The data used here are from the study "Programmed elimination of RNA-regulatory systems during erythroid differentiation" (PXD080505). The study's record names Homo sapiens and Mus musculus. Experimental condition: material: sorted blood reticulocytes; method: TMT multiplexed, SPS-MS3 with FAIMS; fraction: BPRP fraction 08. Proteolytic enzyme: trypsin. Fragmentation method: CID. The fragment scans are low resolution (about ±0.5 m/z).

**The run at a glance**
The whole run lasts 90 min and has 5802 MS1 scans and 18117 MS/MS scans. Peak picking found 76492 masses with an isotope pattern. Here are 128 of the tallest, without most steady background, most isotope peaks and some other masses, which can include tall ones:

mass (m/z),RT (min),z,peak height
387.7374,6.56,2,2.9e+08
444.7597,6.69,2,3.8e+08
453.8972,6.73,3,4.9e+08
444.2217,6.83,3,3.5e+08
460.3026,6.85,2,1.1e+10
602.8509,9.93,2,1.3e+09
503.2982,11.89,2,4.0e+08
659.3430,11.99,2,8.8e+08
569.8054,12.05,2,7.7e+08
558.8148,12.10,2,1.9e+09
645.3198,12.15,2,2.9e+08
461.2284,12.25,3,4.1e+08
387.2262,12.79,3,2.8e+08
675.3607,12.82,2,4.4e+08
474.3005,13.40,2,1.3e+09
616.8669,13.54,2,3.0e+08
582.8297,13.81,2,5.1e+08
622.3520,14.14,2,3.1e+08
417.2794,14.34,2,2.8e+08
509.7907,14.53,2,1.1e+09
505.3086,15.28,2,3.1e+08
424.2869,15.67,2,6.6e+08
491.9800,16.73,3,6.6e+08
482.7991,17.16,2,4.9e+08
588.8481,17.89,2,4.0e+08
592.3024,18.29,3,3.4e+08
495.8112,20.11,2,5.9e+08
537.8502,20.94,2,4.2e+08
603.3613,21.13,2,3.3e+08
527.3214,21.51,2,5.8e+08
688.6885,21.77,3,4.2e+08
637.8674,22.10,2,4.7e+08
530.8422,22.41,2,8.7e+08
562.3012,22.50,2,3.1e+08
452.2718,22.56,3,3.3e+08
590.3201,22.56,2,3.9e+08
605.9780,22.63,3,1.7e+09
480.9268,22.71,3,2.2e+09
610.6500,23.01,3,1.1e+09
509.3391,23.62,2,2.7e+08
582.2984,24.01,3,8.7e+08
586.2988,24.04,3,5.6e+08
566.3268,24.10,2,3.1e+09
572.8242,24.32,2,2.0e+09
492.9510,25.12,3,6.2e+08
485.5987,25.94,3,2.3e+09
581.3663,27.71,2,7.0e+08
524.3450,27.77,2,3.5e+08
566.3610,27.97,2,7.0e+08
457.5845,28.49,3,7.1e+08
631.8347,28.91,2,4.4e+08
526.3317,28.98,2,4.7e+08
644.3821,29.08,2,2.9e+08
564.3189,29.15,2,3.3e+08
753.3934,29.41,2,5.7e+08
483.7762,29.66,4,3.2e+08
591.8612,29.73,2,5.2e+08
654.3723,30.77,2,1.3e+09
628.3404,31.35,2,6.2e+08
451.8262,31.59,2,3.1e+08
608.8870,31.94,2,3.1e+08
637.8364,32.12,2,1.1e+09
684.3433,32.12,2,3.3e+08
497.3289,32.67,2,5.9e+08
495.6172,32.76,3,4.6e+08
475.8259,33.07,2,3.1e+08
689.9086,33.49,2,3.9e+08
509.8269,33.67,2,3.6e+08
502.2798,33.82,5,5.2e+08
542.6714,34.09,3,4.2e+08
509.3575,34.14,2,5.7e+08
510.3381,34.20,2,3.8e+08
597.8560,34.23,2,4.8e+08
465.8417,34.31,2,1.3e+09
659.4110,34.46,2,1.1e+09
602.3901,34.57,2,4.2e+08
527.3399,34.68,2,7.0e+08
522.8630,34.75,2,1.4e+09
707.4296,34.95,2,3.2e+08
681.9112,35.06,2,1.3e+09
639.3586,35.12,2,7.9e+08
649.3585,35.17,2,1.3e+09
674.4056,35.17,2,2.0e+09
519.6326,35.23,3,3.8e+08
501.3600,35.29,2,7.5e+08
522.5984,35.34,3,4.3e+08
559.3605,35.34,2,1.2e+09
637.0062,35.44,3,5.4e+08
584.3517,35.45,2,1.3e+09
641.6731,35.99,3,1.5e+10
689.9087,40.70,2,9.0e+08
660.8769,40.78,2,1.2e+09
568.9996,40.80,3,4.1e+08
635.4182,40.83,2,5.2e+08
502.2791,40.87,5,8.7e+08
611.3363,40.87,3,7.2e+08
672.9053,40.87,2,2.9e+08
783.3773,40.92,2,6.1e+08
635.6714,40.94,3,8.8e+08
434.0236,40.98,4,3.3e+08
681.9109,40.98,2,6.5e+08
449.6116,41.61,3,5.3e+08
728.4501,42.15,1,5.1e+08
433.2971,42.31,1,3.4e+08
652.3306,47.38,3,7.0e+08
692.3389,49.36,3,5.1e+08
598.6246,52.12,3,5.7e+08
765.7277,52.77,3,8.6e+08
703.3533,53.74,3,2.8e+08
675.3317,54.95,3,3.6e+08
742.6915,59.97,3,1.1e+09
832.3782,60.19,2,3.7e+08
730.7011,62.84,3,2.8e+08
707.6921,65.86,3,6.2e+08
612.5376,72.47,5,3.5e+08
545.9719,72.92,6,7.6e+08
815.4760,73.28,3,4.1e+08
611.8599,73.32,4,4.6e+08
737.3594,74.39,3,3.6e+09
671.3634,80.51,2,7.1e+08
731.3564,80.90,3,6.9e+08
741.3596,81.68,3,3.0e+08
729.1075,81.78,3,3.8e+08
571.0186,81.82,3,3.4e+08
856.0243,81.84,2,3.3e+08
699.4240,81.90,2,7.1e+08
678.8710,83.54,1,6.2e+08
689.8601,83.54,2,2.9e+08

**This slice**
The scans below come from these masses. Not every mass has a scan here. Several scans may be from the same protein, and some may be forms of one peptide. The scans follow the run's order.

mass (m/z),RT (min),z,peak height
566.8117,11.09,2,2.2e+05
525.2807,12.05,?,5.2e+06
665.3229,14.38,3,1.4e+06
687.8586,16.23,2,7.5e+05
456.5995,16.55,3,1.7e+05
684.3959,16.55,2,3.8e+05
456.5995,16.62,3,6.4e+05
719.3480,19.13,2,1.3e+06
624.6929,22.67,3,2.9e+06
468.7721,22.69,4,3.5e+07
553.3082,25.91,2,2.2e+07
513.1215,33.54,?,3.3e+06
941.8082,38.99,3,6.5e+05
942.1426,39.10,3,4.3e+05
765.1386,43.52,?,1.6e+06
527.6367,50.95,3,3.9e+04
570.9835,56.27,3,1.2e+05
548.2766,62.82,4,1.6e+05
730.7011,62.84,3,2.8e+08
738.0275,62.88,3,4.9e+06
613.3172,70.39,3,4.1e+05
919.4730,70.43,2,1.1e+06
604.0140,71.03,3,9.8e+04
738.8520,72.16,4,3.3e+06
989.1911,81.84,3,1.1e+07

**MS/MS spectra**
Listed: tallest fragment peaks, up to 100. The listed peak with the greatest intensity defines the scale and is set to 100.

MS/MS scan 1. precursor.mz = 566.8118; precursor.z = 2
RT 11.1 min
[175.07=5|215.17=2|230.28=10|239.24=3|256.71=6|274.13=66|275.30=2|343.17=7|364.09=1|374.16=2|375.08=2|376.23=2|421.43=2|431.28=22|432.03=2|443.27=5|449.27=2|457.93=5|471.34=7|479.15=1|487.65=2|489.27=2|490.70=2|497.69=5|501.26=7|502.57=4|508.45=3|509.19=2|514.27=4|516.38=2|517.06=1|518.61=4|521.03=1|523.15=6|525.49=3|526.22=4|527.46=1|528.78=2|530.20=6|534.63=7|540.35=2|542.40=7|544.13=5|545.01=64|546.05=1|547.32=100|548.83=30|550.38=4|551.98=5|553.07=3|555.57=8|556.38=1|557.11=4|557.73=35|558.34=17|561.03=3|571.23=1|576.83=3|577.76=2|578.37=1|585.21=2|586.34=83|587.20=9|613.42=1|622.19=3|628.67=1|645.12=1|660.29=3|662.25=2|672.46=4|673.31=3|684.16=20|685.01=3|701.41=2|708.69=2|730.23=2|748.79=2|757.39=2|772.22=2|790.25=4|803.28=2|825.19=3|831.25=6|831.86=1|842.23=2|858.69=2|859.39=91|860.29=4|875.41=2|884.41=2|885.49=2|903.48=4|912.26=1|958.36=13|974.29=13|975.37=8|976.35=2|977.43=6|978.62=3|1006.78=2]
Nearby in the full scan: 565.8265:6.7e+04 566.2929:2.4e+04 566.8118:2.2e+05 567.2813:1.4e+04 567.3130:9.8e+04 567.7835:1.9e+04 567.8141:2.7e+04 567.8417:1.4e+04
Sequence: [TMT6plex]-LQDSGEVR
Chance of being right: 99%
Matched peaks:
175.07 → y1
274.13 → y2
343.17 → b1
471.34 → b2
530.20 → y5-NH3
547.32 → y5
557.73 → precursor-H2O(2+)
558.34 → a3
586.34 → b3
587.20 → b3+i
790.25 → y7
859.39 → b6
860.29 → b6+i
958.36 → b7

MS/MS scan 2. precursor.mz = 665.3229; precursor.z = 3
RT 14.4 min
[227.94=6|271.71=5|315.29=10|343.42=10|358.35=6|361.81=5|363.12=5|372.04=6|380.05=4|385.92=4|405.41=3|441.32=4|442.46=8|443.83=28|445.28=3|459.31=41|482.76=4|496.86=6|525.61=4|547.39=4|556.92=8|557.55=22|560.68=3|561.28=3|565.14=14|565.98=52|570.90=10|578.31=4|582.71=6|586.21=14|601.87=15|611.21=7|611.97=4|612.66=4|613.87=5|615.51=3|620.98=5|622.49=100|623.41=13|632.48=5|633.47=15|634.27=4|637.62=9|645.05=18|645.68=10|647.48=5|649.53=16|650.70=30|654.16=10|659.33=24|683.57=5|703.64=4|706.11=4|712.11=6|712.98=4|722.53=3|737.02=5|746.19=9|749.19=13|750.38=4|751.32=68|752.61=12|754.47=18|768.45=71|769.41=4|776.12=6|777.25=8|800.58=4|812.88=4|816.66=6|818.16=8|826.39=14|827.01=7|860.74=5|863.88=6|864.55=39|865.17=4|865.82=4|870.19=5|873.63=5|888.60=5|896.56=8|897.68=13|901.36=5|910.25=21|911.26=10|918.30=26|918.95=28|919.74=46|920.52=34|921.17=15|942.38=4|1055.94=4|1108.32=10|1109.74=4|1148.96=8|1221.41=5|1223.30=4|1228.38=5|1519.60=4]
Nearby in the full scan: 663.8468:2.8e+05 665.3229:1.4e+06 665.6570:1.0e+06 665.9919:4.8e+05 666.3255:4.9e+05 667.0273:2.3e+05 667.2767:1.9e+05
Sequence: [TMT6plex]-ITPAHDQNDYEVGQR + a sodium ion in place of a proton (+21.982 Da) (site open)
Chance of being right: 90%
Matched peaks:
315.29 → a1
343.42 → b1
459.31 → y4
496.86 → b7(2+)
565.98 → y9(2+)
622.49 → b9(2+)
659.33 → precursor-H2O(3+)
751.32 → y6
768.45 → b11(2+)
776.12 → y13(2+)
826.39 → y14(2+)
864.55 → b6
910.25 → b14(2+)

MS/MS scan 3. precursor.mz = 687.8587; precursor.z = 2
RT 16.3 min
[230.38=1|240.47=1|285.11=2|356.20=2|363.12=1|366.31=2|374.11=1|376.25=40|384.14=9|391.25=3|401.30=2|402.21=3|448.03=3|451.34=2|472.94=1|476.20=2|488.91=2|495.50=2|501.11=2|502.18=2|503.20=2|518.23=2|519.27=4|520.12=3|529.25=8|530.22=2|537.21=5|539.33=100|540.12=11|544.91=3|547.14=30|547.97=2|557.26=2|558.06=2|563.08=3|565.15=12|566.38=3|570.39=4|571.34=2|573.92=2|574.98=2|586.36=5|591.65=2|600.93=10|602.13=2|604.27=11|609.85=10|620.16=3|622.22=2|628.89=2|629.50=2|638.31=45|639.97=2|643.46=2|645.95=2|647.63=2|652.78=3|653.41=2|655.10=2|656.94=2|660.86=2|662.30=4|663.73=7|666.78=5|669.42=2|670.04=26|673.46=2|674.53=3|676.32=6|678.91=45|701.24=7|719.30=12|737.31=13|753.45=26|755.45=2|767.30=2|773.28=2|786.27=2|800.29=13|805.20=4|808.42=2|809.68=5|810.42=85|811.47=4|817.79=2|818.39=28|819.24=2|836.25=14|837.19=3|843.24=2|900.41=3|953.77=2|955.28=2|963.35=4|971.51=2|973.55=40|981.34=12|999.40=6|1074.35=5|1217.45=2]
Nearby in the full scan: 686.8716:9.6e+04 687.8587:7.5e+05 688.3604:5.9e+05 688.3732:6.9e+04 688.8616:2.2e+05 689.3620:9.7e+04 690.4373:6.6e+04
Sequence: VGSGTYGDVYK[TMT6plex]
Chance of being right: 99%
Matched peaks:
376.25 → y1
384.14 → b5-H2O
402.21 → b5
537.21 → a6
539.33 → y2
547.14 → b6-H2O
547.97 → b6-H2O+i
565.15 → b6
600.93 → y9-H2O(2+)
604.27 → b7-H2O
609.85 → y9(2+)
638.31 → y3 or y10(2+)
678.91 → precursor-H2O(2+)
719.30 → b8-H2O
737.31 → b8
753.45 → y4
810.42 → y5
811.47 → y5+i
818.39 → b9-H2O
819.24 → b9-H2O+i
836.25 → b9
837.19 → b9+i
973.55 → y6
981.34 → b10-H2O
999.40 → b10

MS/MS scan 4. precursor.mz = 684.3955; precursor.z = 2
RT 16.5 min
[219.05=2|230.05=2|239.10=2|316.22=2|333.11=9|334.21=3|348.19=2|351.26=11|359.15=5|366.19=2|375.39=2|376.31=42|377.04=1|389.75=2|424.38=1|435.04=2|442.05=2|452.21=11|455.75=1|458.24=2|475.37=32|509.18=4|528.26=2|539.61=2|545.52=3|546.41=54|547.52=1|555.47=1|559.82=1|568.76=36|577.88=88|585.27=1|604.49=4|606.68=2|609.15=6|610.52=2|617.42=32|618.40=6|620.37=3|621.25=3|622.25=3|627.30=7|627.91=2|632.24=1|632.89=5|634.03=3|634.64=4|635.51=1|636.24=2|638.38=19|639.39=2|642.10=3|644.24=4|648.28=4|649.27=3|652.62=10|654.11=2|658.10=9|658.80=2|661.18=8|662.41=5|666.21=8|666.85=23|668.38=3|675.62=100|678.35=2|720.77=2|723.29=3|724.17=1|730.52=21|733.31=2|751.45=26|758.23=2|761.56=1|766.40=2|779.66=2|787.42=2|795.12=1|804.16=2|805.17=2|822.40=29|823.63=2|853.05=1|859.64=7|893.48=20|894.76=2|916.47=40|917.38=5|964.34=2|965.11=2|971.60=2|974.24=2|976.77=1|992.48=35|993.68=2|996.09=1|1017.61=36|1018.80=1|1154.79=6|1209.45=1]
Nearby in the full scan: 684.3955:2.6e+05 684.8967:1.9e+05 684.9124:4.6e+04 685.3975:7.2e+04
Sequence: NVHTGELAAVK[TMT6plex]
Chance of being right: 99%
Matched peaks:
333.11 → b3-H2O
351.26 → b3
376.31 → y1
452.21 → b4
475.37 → y2
509.18 → b5
546.41 → y3
547.52 → y3+i
577.88 → y9(2+)
617.42 → y4
618.40 → y4+i
620.37 → b6-H2O
621.25 → b6-NH3
638.38 → b6
639.39 → b6+i
675.62 → precursor-H2O(2+)
730.52 → y5
751.45 → b7
822.40 → b8
859.64 → y6
893.48 → b9
916.47 → y7
917.38 → y7+i
992.48 → b10
993.68 → b10+i
1017.61 → y8
1018.80 → y8+i
1154.79 → y9

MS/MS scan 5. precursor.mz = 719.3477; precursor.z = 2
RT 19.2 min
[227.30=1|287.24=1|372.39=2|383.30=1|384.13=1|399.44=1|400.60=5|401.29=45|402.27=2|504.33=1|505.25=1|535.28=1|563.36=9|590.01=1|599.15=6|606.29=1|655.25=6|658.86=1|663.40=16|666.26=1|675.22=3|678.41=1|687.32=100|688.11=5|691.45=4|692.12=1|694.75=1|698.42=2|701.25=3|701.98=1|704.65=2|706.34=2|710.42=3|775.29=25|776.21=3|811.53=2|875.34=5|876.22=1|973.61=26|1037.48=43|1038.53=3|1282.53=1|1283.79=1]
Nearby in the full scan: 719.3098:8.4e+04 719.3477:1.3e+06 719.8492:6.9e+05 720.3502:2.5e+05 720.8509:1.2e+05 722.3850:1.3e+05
Sequence: [TMT6plex]-GLYPDM[Oxidation]DPER
Chance of being right: 99%
Matched peaks:
401.29 → y3
402.27 → y3+i
563.36 → b3
663.40 → y5
710.42 → precursor-H2O(2+)
775.29 → b5
776.21 → b5+i
875.34 → y7
876.22 → y7+i
1037.48 → b7

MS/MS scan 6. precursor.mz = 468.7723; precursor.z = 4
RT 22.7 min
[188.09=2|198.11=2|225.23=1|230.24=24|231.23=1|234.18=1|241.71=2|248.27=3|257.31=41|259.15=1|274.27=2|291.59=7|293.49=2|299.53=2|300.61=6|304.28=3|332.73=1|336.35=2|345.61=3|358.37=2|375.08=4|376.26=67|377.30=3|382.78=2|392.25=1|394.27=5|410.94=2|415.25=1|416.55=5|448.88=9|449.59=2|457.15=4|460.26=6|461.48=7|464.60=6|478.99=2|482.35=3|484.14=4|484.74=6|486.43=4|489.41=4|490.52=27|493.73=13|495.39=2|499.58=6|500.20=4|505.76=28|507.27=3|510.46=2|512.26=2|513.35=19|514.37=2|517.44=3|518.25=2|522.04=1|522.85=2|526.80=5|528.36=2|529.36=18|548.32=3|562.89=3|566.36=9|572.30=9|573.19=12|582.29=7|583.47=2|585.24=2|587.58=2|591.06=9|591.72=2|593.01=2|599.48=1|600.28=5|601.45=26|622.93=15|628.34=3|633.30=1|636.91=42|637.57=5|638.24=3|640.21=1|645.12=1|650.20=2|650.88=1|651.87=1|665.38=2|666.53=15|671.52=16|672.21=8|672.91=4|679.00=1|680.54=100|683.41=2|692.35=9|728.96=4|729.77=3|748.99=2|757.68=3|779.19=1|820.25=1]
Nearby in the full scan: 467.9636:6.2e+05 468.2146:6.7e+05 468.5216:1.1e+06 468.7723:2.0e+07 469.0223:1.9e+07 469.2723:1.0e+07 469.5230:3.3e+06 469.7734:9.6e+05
Sequence: [TMT6plex]-WLYQRPQASHK[TMT6plex]
Chance of being right: 99%
Matched peaks:
257.31 → y2(2+)
376.26 → y1
377.30 → y1+i
448.88 → y6(2+) or y9(3+)
495.39 → y2-H2O
513.35 → y2
514.37 → y2+i
526.80 → y7(2+)
529.36 → b2
591.06 → y8(2+)
600.28 → y3
601.45 → b7(2+)
636.91 → b8(2+)
671.52 → y4 or b9-H2O(2+)
680.54 → b9(2+)
692.35 → b3
728.96 → y10(2+)

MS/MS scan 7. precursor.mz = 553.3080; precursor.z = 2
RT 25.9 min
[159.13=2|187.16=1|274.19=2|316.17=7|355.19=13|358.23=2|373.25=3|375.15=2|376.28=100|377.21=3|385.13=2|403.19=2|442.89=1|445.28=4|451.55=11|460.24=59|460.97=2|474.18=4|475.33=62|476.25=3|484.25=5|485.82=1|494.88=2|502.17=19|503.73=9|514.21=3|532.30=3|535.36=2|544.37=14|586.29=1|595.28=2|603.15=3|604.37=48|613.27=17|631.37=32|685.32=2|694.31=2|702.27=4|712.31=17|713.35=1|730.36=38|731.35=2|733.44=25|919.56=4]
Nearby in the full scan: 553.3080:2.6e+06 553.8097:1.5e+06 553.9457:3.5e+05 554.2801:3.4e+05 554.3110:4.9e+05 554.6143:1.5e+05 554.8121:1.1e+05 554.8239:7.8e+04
Sequence: VSWEEVK[TMT6plex]
Chance of being right: 99%
Matched peaks:
187.16 → b2
355.19 → b3-H2O
373.25 → b3
376.28 → y1
377.21 → y1+i
451.55 → y5-H2O(2+)
460.24 → y5(2+)
474.18 → a4
475.33 → y2
476.25 → y2+i
484.25 → b4-H2O
502.17 → b4
503.73 → y6(2+)
544.37 → precursor-H2O(2+)
604.37 → y3
613.27 → b5-H2O
631.37 → b5
702.27 → a6
712.31 → b6-H2O
730.36 → b6
731.35 → b6+i
733.44 → y4
919.56 → y5

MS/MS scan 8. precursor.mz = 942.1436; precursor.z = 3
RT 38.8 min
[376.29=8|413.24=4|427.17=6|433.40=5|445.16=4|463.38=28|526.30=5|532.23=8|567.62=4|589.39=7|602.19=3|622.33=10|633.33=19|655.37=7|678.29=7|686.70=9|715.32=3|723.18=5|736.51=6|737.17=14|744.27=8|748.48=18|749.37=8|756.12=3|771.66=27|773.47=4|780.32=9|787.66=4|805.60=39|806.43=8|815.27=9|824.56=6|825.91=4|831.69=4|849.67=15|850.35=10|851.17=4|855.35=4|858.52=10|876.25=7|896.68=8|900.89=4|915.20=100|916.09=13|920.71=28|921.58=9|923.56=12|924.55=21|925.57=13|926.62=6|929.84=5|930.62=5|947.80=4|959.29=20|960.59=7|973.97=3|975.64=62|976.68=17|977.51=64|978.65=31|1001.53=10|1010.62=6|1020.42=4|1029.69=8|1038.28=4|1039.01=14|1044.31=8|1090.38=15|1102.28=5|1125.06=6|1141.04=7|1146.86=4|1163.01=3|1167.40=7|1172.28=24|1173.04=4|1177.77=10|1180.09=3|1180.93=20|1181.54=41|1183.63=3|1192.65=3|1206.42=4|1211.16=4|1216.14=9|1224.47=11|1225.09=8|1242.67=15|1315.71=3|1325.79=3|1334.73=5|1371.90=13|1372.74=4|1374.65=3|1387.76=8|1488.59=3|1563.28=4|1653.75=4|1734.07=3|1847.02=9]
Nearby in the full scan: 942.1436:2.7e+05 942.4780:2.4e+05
Sequence: [TMT6plex]-QSSPSC[Carbamidomethyl]VPVAETSSSIGN[Deamidated]GDGISK[TMT6plex] via the M+1 peak
Chance of being right: 90%
Matched peaks:
376.29 → y1
463.38 → y2
532.23 → b3
589.39 → y10(2+)
633.33 → y4
737.17 → b12(2+)
748.48 → y5
749.37 → y5+i
771.66 → b13-H2O(2+)
780.32 → b13(2+)
805.60 → y6
806.43 → y6+i
858.52 → b6-H2O or b15-H2O(2+)
915.20 → b16-H2O(2+)
920.71 → y7
921.58 → y7+i
960.59 → y8-NH3
975.64 → b7
976.68 → b7+i
977.51 → y8
978.65 → y8+i
1146.86 → y21(2+)
1172.28 → b22-H2O(2+)
1177.77 → y10
1181.54 → b22(2+)
1242.67 → b10
1371.90 → b11
1372.74 → b11+i
1847.02 → b16

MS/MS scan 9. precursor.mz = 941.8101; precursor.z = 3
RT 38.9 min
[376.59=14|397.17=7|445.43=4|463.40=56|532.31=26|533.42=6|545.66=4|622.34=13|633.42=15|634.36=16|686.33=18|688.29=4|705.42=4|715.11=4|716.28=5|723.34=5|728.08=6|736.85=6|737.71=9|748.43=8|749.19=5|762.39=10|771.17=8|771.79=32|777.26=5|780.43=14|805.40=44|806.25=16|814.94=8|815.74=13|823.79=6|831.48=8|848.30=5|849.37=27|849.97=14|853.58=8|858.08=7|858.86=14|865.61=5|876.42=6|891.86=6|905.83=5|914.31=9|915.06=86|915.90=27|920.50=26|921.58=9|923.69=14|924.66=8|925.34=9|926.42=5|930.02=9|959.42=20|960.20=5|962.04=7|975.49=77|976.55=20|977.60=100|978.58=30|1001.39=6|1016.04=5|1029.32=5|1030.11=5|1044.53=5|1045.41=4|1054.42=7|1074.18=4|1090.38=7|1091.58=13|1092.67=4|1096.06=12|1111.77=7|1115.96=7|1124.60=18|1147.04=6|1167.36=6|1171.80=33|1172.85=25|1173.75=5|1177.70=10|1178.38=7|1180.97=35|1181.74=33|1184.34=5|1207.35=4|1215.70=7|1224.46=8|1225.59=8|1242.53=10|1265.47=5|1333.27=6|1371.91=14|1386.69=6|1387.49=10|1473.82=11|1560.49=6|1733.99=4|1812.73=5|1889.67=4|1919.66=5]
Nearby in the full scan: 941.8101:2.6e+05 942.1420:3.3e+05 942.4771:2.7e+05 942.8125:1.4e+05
Sequence: [TMT6plex]-QSSPSC[Carbamidomethyl]VPVAETSSSIGN[Deamidated]GDGISK[TMT6plex]
Chance of being right: 98%
Matched peaks:
463.40 → y2
532.31 → b3
533.42 → b3+i
633.42 → y4
686.33 → b11(2+)
716.28 → b5
736.85 → b12(2+)
748.43 → y5
780.43 → b13(2+)
805.40 → y6
806.25 → y6+i
814.94 → b14-H2O(2+)
915.06 → b16-H2O(2+)
920.50 → y7
921.58 → y7+i
925.34 → y17(2+)
959.42 → y8-H2O
975.49 → b7
976.55 → b7+i
977.60 → y8
978.58 → y8+i
1044.53 → a8
1096.06 → b20(2+)
1124.60 → b21(2+)
1171.80 → b9 or b22-H2O(2+)
1177.70 → y10
1180.97 → b22(2+)
1215.70 → b23-H2O(2+)
1225.59 → b10-NH3
1242.53 → b10

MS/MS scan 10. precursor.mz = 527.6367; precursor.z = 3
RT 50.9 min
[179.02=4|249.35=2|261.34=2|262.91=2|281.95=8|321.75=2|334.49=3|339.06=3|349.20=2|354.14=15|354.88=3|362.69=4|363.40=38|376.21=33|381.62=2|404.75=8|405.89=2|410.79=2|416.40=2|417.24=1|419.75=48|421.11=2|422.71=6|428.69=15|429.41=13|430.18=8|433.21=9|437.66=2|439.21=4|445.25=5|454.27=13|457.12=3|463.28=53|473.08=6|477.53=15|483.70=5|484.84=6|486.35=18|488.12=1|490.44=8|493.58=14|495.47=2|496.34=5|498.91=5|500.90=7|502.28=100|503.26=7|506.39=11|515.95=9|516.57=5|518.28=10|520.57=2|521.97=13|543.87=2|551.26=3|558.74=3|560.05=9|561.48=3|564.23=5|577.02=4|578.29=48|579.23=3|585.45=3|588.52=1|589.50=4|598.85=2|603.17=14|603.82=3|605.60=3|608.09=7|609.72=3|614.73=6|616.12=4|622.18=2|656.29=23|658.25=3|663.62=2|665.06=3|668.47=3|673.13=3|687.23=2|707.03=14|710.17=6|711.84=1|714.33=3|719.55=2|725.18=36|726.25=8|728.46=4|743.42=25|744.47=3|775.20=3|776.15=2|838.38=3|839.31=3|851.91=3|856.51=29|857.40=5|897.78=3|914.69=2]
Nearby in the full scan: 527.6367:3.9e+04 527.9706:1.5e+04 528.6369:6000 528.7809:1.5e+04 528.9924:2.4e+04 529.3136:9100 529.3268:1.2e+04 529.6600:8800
Sequence: [TMT6plex]-LEAISIM[Oxidation]DSK[TMT6plex]
Chance of being right: 95%
Matched peaks:
363.40 → b5-H2O(2+) or y4(2+)
376.21 → y1
419.75 → y5(2+)
428.69 → b6(2+)
445.25 → y2-H2O
454.27 → b2-H2O or y6-H2O(2+)
463.28 → y2
502.28 → b7(2+)
521.97 → precursor-H2O(3+)
560.05 → b8(2+)
578.29 → y3
579.23 → y3+i
603.17 → b9(2+)
656.29 → b4
725.18 → y4
726.25 → y4+i
743.42 → b5
744.47 → b5+i
838.38 → y5
856.51 → b6
857.40 → b6+i

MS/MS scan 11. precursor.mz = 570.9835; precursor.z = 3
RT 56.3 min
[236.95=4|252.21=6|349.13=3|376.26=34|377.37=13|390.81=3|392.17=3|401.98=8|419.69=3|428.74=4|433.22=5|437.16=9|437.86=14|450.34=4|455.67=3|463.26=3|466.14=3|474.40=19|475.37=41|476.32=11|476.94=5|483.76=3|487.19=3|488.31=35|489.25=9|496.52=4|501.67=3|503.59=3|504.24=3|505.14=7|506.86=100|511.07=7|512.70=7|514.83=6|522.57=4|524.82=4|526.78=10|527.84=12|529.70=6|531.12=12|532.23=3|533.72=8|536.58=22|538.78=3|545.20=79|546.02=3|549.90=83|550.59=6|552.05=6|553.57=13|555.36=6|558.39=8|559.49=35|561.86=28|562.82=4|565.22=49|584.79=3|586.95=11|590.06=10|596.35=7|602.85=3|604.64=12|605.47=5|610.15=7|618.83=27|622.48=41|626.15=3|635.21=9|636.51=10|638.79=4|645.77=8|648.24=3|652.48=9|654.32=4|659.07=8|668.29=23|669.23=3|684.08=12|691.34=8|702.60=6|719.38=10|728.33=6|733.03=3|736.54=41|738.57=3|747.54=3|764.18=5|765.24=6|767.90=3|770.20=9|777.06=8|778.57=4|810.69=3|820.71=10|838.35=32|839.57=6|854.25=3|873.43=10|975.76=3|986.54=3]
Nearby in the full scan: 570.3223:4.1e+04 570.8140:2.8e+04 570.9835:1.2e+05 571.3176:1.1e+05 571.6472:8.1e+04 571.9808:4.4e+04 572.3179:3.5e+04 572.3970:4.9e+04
Sequence: [TMT6plex]-WSSTFHNFVK[TMT6plex]
Chance of being right: 99%
Matched peaks:
376.26 → y1
437.16 → y5(2+)
475.37 → y2
476.32 → y2+i
488.31 → b6(2+)
545.20 → b7(2+)
565.22 → precursor-H2O(3+)
618.83 → b8(2+)
622.48 → y3
668.29 → b9(2+)
691.34 → b4
736.54 → y4
838.35 → b5
873.43 → y5

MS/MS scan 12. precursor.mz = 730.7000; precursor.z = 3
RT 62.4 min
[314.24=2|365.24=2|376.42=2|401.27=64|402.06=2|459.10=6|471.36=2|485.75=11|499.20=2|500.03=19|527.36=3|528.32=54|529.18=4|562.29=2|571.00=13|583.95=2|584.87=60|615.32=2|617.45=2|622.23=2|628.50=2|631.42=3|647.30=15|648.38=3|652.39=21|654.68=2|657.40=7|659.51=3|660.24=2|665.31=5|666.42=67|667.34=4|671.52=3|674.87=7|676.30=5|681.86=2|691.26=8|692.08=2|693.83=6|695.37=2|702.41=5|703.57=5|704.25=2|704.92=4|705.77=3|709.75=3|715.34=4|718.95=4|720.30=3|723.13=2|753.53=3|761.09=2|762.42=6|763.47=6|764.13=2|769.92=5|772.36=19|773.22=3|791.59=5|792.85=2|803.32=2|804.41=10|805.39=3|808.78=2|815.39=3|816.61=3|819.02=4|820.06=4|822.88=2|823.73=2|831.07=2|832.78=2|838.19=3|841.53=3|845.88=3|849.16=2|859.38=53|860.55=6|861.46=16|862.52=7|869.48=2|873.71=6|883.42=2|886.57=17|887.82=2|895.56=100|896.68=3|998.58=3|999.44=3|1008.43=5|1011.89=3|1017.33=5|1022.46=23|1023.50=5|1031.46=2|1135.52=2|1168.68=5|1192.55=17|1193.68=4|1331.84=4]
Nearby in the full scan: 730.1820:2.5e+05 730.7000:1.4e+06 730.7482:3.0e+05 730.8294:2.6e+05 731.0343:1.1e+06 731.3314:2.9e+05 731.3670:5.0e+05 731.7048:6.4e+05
Sequence: [TMT6plex]-YIANLGHGLYPDMDPER
Chance of being right: 99%
Matched peaks:
365.24 → a1
401.27 → y3
500.03 → b7(2+)
528.32 → b8(2+)
584.87 → b9(2+)
647.30 → y5
648.38 → y5+i
665.31 → y11(2+)
666.42 → b10(2+)
691.26 → b4
692.08 → b4+i
693.83 → y12(2+)
762.42 → y6
772.36 → b12(2+)
804.41 → b5
805.39 → b5+i
859.38 → y7
860.55 → y7+i
861.46 → b6
862.52 → b6+i
886.57 → b14-H2O(2+)
895.56 → b14(2+)
998.58 → b7
1022.46 → y8
1023.50 → y8+i
1135.52 → y9
1168.68 → b9
1192.55 → y10
1193.68 → y10+i
1331.84 → b10

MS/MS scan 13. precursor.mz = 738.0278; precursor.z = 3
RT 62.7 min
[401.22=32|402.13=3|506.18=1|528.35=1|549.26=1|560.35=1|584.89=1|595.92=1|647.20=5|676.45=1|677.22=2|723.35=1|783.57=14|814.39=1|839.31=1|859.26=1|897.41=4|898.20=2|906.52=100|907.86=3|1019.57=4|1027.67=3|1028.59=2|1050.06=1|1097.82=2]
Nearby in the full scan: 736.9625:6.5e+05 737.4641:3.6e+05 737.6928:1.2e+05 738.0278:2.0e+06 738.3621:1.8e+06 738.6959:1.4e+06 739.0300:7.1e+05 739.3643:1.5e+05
Sequence: no confident match

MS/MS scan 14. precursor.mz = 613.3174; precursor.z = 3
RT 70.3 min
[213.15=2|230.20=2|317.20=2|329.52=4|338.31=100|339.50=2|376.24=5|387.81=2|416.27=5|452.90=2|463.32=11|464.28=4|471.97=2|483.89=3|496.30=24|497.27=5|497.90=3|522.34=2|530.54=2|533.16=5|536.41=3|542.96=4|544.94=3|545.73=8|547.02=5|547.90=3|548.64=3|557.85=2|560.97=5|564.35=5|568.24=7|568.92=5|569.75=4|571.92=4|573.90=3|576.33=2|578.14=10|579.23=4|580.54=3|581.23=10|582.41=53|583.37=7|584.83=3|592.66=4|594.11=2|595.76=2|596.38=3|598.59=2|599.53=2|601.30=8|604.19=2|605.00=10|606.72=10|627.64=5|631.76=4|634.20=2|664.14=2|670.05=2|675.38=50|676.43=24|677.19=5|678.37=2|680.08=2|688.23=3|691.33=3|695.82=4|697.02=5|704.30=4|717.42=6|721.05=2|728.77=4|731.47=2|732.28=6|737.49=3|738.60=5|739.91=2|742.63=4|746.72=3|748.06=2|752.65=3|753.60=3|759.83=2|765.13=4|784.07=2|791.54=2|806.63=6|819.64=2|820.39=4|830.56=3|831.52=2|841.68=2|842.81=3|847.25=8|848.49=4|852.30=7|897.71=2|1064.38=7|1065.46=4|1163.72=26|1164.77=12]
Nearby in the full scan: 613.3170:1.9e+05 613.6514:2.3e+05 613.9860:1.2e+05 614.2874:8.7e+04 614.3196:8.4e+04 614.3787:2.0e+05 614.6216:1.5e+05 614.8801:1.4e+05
Sequence: ILDGMFAVC[Carbamidomethyl]GVPDSK[TMT6plex]
Chance of being right: 99%
Matched peaks:
338.31 → y4(2+)
376.24 → y1
463.32 → y2
464.28 → y2+i
496.30 → y7(2+)
578.14 → y3
579.23 → y3+i
581.23 → y9(2+)
582.41 → b11(2+)
675.38 → y4
676.43 → y4+i
847.25 → b8
1064.38 → b10
1065.46 → b10+i
1163.72 → b11
1164.77 → b11+i

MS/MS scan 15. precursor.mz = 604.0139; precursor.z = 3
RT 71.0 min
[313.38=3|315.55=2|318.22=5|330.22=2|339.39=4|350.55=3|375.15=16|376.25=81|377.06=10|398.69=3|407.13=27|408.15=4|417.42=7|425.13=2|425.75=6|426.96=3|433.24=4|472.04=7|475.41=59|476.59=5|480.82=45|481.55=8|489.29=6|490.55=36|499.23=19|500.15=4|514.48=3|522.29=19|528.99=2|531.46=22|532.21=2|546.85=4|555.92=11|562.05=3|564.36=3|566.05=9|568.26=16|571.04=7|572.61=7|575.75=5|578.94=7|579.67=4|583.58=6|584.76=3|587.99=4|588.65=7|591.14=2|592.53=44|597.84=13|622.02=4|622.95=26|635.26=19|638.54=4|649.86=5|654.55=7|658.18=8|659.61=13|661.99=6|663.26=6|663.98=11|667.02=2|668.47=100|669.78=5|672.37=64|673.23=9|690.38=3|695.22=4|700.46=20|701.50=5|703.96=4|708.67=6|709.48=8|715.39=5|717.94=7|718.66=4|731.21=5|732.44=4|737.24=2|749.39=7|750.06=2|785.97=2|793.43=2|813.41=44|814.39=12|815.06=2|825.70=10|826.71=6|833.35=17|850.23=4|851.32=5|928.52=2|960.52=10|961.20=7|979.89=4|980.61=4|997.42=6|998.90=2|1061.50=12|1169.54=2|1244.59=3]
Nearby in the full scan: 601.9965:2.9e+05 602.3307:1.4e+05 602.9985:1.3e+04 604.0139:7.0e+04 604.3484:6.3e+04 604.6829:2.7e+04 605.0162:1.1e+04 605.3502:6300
Sequence: [TMT6plex]-GLSNVLFTNC[Carbamidomethyl]VK[TMT6plex]
Chance of being right: 99%
Matched peaks:
375.15 → y4(2+)
376.25 → y1
377.06 → y1+i
407.13 → b6(2+)
475.41 → y2
476.59 → y2+i
480.82 → b7(2+)
499.23 → y6(2+)
522.29 → b8-H2O(2+)
531.46 → b8(2+)
555.92 → y7(2+)
635.26 → y3
659.61 → b10-H2O(2+)
668.47 → b10(2+)
672.37 → a5
700.46 → b5
701.50 → b5+i
749.39 → y4
813.41 → b6
814.39 → b6+i
833.35 → y5-NH3
960.52 → b7
997.42 → y6
1061.50 → b8

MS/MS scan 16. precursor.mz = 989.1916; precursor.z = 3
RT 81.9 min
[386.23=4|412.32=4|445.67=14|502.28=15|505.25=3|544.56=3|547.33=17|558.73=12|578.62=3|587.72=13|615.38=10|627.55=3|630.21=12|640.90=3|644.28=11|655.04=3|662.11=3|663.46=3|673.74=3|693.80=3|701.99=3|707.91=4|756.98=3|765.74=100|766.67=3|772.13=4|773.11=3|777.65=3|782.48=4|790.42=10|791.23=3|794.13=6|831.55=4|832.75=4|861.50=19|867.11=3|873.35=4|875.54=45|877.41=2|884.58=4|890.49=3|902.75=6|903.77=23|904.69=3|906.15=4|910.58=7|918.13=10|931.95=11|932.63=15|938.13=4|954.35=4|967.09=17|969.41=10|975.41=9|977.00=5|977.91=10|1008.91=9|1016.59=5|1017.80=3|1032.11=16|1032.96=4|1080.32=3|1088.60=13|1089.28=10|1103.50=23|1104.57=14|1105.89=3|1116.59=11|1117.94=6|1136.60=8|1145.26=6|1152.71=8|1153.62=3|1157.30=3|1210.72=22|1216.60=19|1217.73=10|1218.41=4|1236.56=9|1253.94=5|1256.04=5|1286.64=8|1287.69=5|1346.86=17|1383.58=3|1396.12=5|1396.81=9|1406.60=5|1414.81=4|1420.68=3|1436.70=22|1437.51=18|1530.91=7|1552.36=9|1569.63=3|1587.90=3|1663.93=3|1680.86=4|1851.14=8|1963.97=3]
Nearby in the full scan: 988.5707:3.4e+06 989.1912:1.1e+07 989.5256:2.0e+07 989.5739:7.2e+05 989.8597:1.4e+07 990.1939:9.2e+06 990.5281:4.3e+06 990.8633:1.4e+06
Sequence: [TMT6plex]-RNDFQLIGIQDGYLSLLQDSGEVR
Chance of being right: 99%
Matched peaks:
386.23 → b1
445.67 → b5(2+)
502.28 → b6(2+)
547.33 → y5
558.73 → b7(2+)
587.72 → b8(2+)
615.38 → b3
644.28 → y6-H2O
707.91 → b10(2+)
765.74 → b11(2+)
790.42 → y7
791.23 → y7+i
794.13 → b12(2+)
875.54 → b13(2+)
890.49 → b5
931.95 → b14(2+)
975.41 → b15(2+)
1016.59 → y9
1032.11 → b16(2+)
1088.60 → b17(2+) or a7
1103.50 → y10
1104.57 → y10+i
1116.59 → b7
1152.71 → b18(2+)
1216.60 → y11
1217.73 → y11+i
1286.64 → b9
1287.69 → b9+i
1346.86 → b22(2+)
1396.12 → b23(2+)
1414.81 → b10
1436.70 → y13
1437.51 → y13+i

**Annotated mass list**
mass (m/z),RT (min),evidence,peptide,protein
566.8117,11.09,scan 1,[TMT6plex]-LQDSGEVR,Eif5a
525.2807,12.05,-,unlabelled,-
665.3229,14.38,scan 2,"[TMT6plex]-ITPAHDQNDYEVGQR plus a sodium ion in place of a proton (+21.982 Da), site not determined",Vars1
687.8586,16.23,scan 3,VGSGTYGDVYK[TMT6plex],Map4k5
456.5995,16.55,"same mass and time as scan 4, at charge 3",NVHTGELAAVK[TMT6plex],Map4k5
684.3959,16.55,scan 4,NVHTGELAAVK[TMT6plex],Map4k5
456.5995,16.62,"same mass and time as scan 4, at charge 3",NVHTGELAAVK[TMT6plex],Map4k5
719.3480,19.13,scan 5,[TMT6plex]-GLYPDM[Oxidation]DPER,Urod
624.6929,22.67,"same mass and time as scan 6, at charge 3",[TMT6plex]-WLYQRPQASHK[TMT6plex],Urod
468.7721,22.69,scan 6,[TMT6plex]-WLYQRPQASHK[TMT6plex],Urod
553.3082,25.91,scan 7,VSWEEVK[TMT6plex],Hars1
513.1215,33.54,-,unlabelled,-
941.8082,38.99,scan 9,[TMT6plex]-QSSPSC[Carbamidomethyl]VPVAETSSSIGN[Deamidated]GDGISK[TMT6plex],Map4k5
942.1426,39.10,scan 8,[TMT6plex]-QSSPSC[Carbamidomethyl]VPVAETSSSIGN[Deamidated]GDGISK[TMT6plex] via the M+1 peak,Map4k5
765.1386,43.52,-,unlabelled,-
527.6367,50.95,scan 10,[TMT6plex]-LEAISIM[Oxidation]DSK[TMT6plex],Vars1
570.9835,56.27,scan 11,[TMT6plex]-WSSTFHNFVK[TMT6plex],Map4k5
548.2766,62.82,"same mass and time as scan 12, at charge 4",[TMT6plex]-YIANLGHGLYPDMDPER,Urod
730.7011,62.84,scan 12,[TMT6plex]-YIANLGHGLYPDMDPER,Urod
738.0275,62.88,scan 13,unlabelled,-
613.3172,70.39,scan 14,ILDGMFAVC[Carbamidomethyl]GVPDSK[TMT6plex],Hars1
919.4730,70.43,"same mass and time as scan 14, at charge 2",ILDGMFAVC[Carbamidomethyl]GVPDSK[TMT6plex],Hars1
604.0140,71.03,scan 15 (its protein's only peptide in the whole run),[TMT6plex]-GLSNVLFTNC[Carbamidomethyl]VK[TMT6plex],Mtg1 (rests on one peptide)
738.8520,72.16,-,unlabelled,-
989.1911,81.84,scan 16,[TMT6plex]-RNDFQLIGIQDGYLSLLQDSGEVR,Eif5a

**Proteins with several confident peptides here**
- Scans 1 and 16: 2 peptides of Eukaryotic translation initiation factor 5A-1 (Eif5a, P63242). These scans cover residues 86-109 of its 154 residues.
- Scans 2 and 10: 2 peptides of Valine--tRNA ligase (Vars1, Q9Z1Q9). These scans cover residues 591-605 and 608-617 of its 1263 residues.
- Scans 3, 4, 8, 9 and 11: 4 peptides of Mitogen-activated protein kinase kinase kinase kinase 5 (Map4k5, Q8BPM2). These scans cover residues 26-36, 39-49, 246-255 and 432-455 of its 847 residues.
- Scans 5, 6 and 12: 3 peptides of Uroporphyrinogen decarboxylase (Urod, P70697). These scans cover residues 180-190 and 333-349 of its 367 residues.
- Scans 7 and 14: 2 peptides of Histidine--tRNA ligase, cytoplasmic (Hars1, Q61035). These scans cover residues 216-230 and 244-250 of its 509 residues.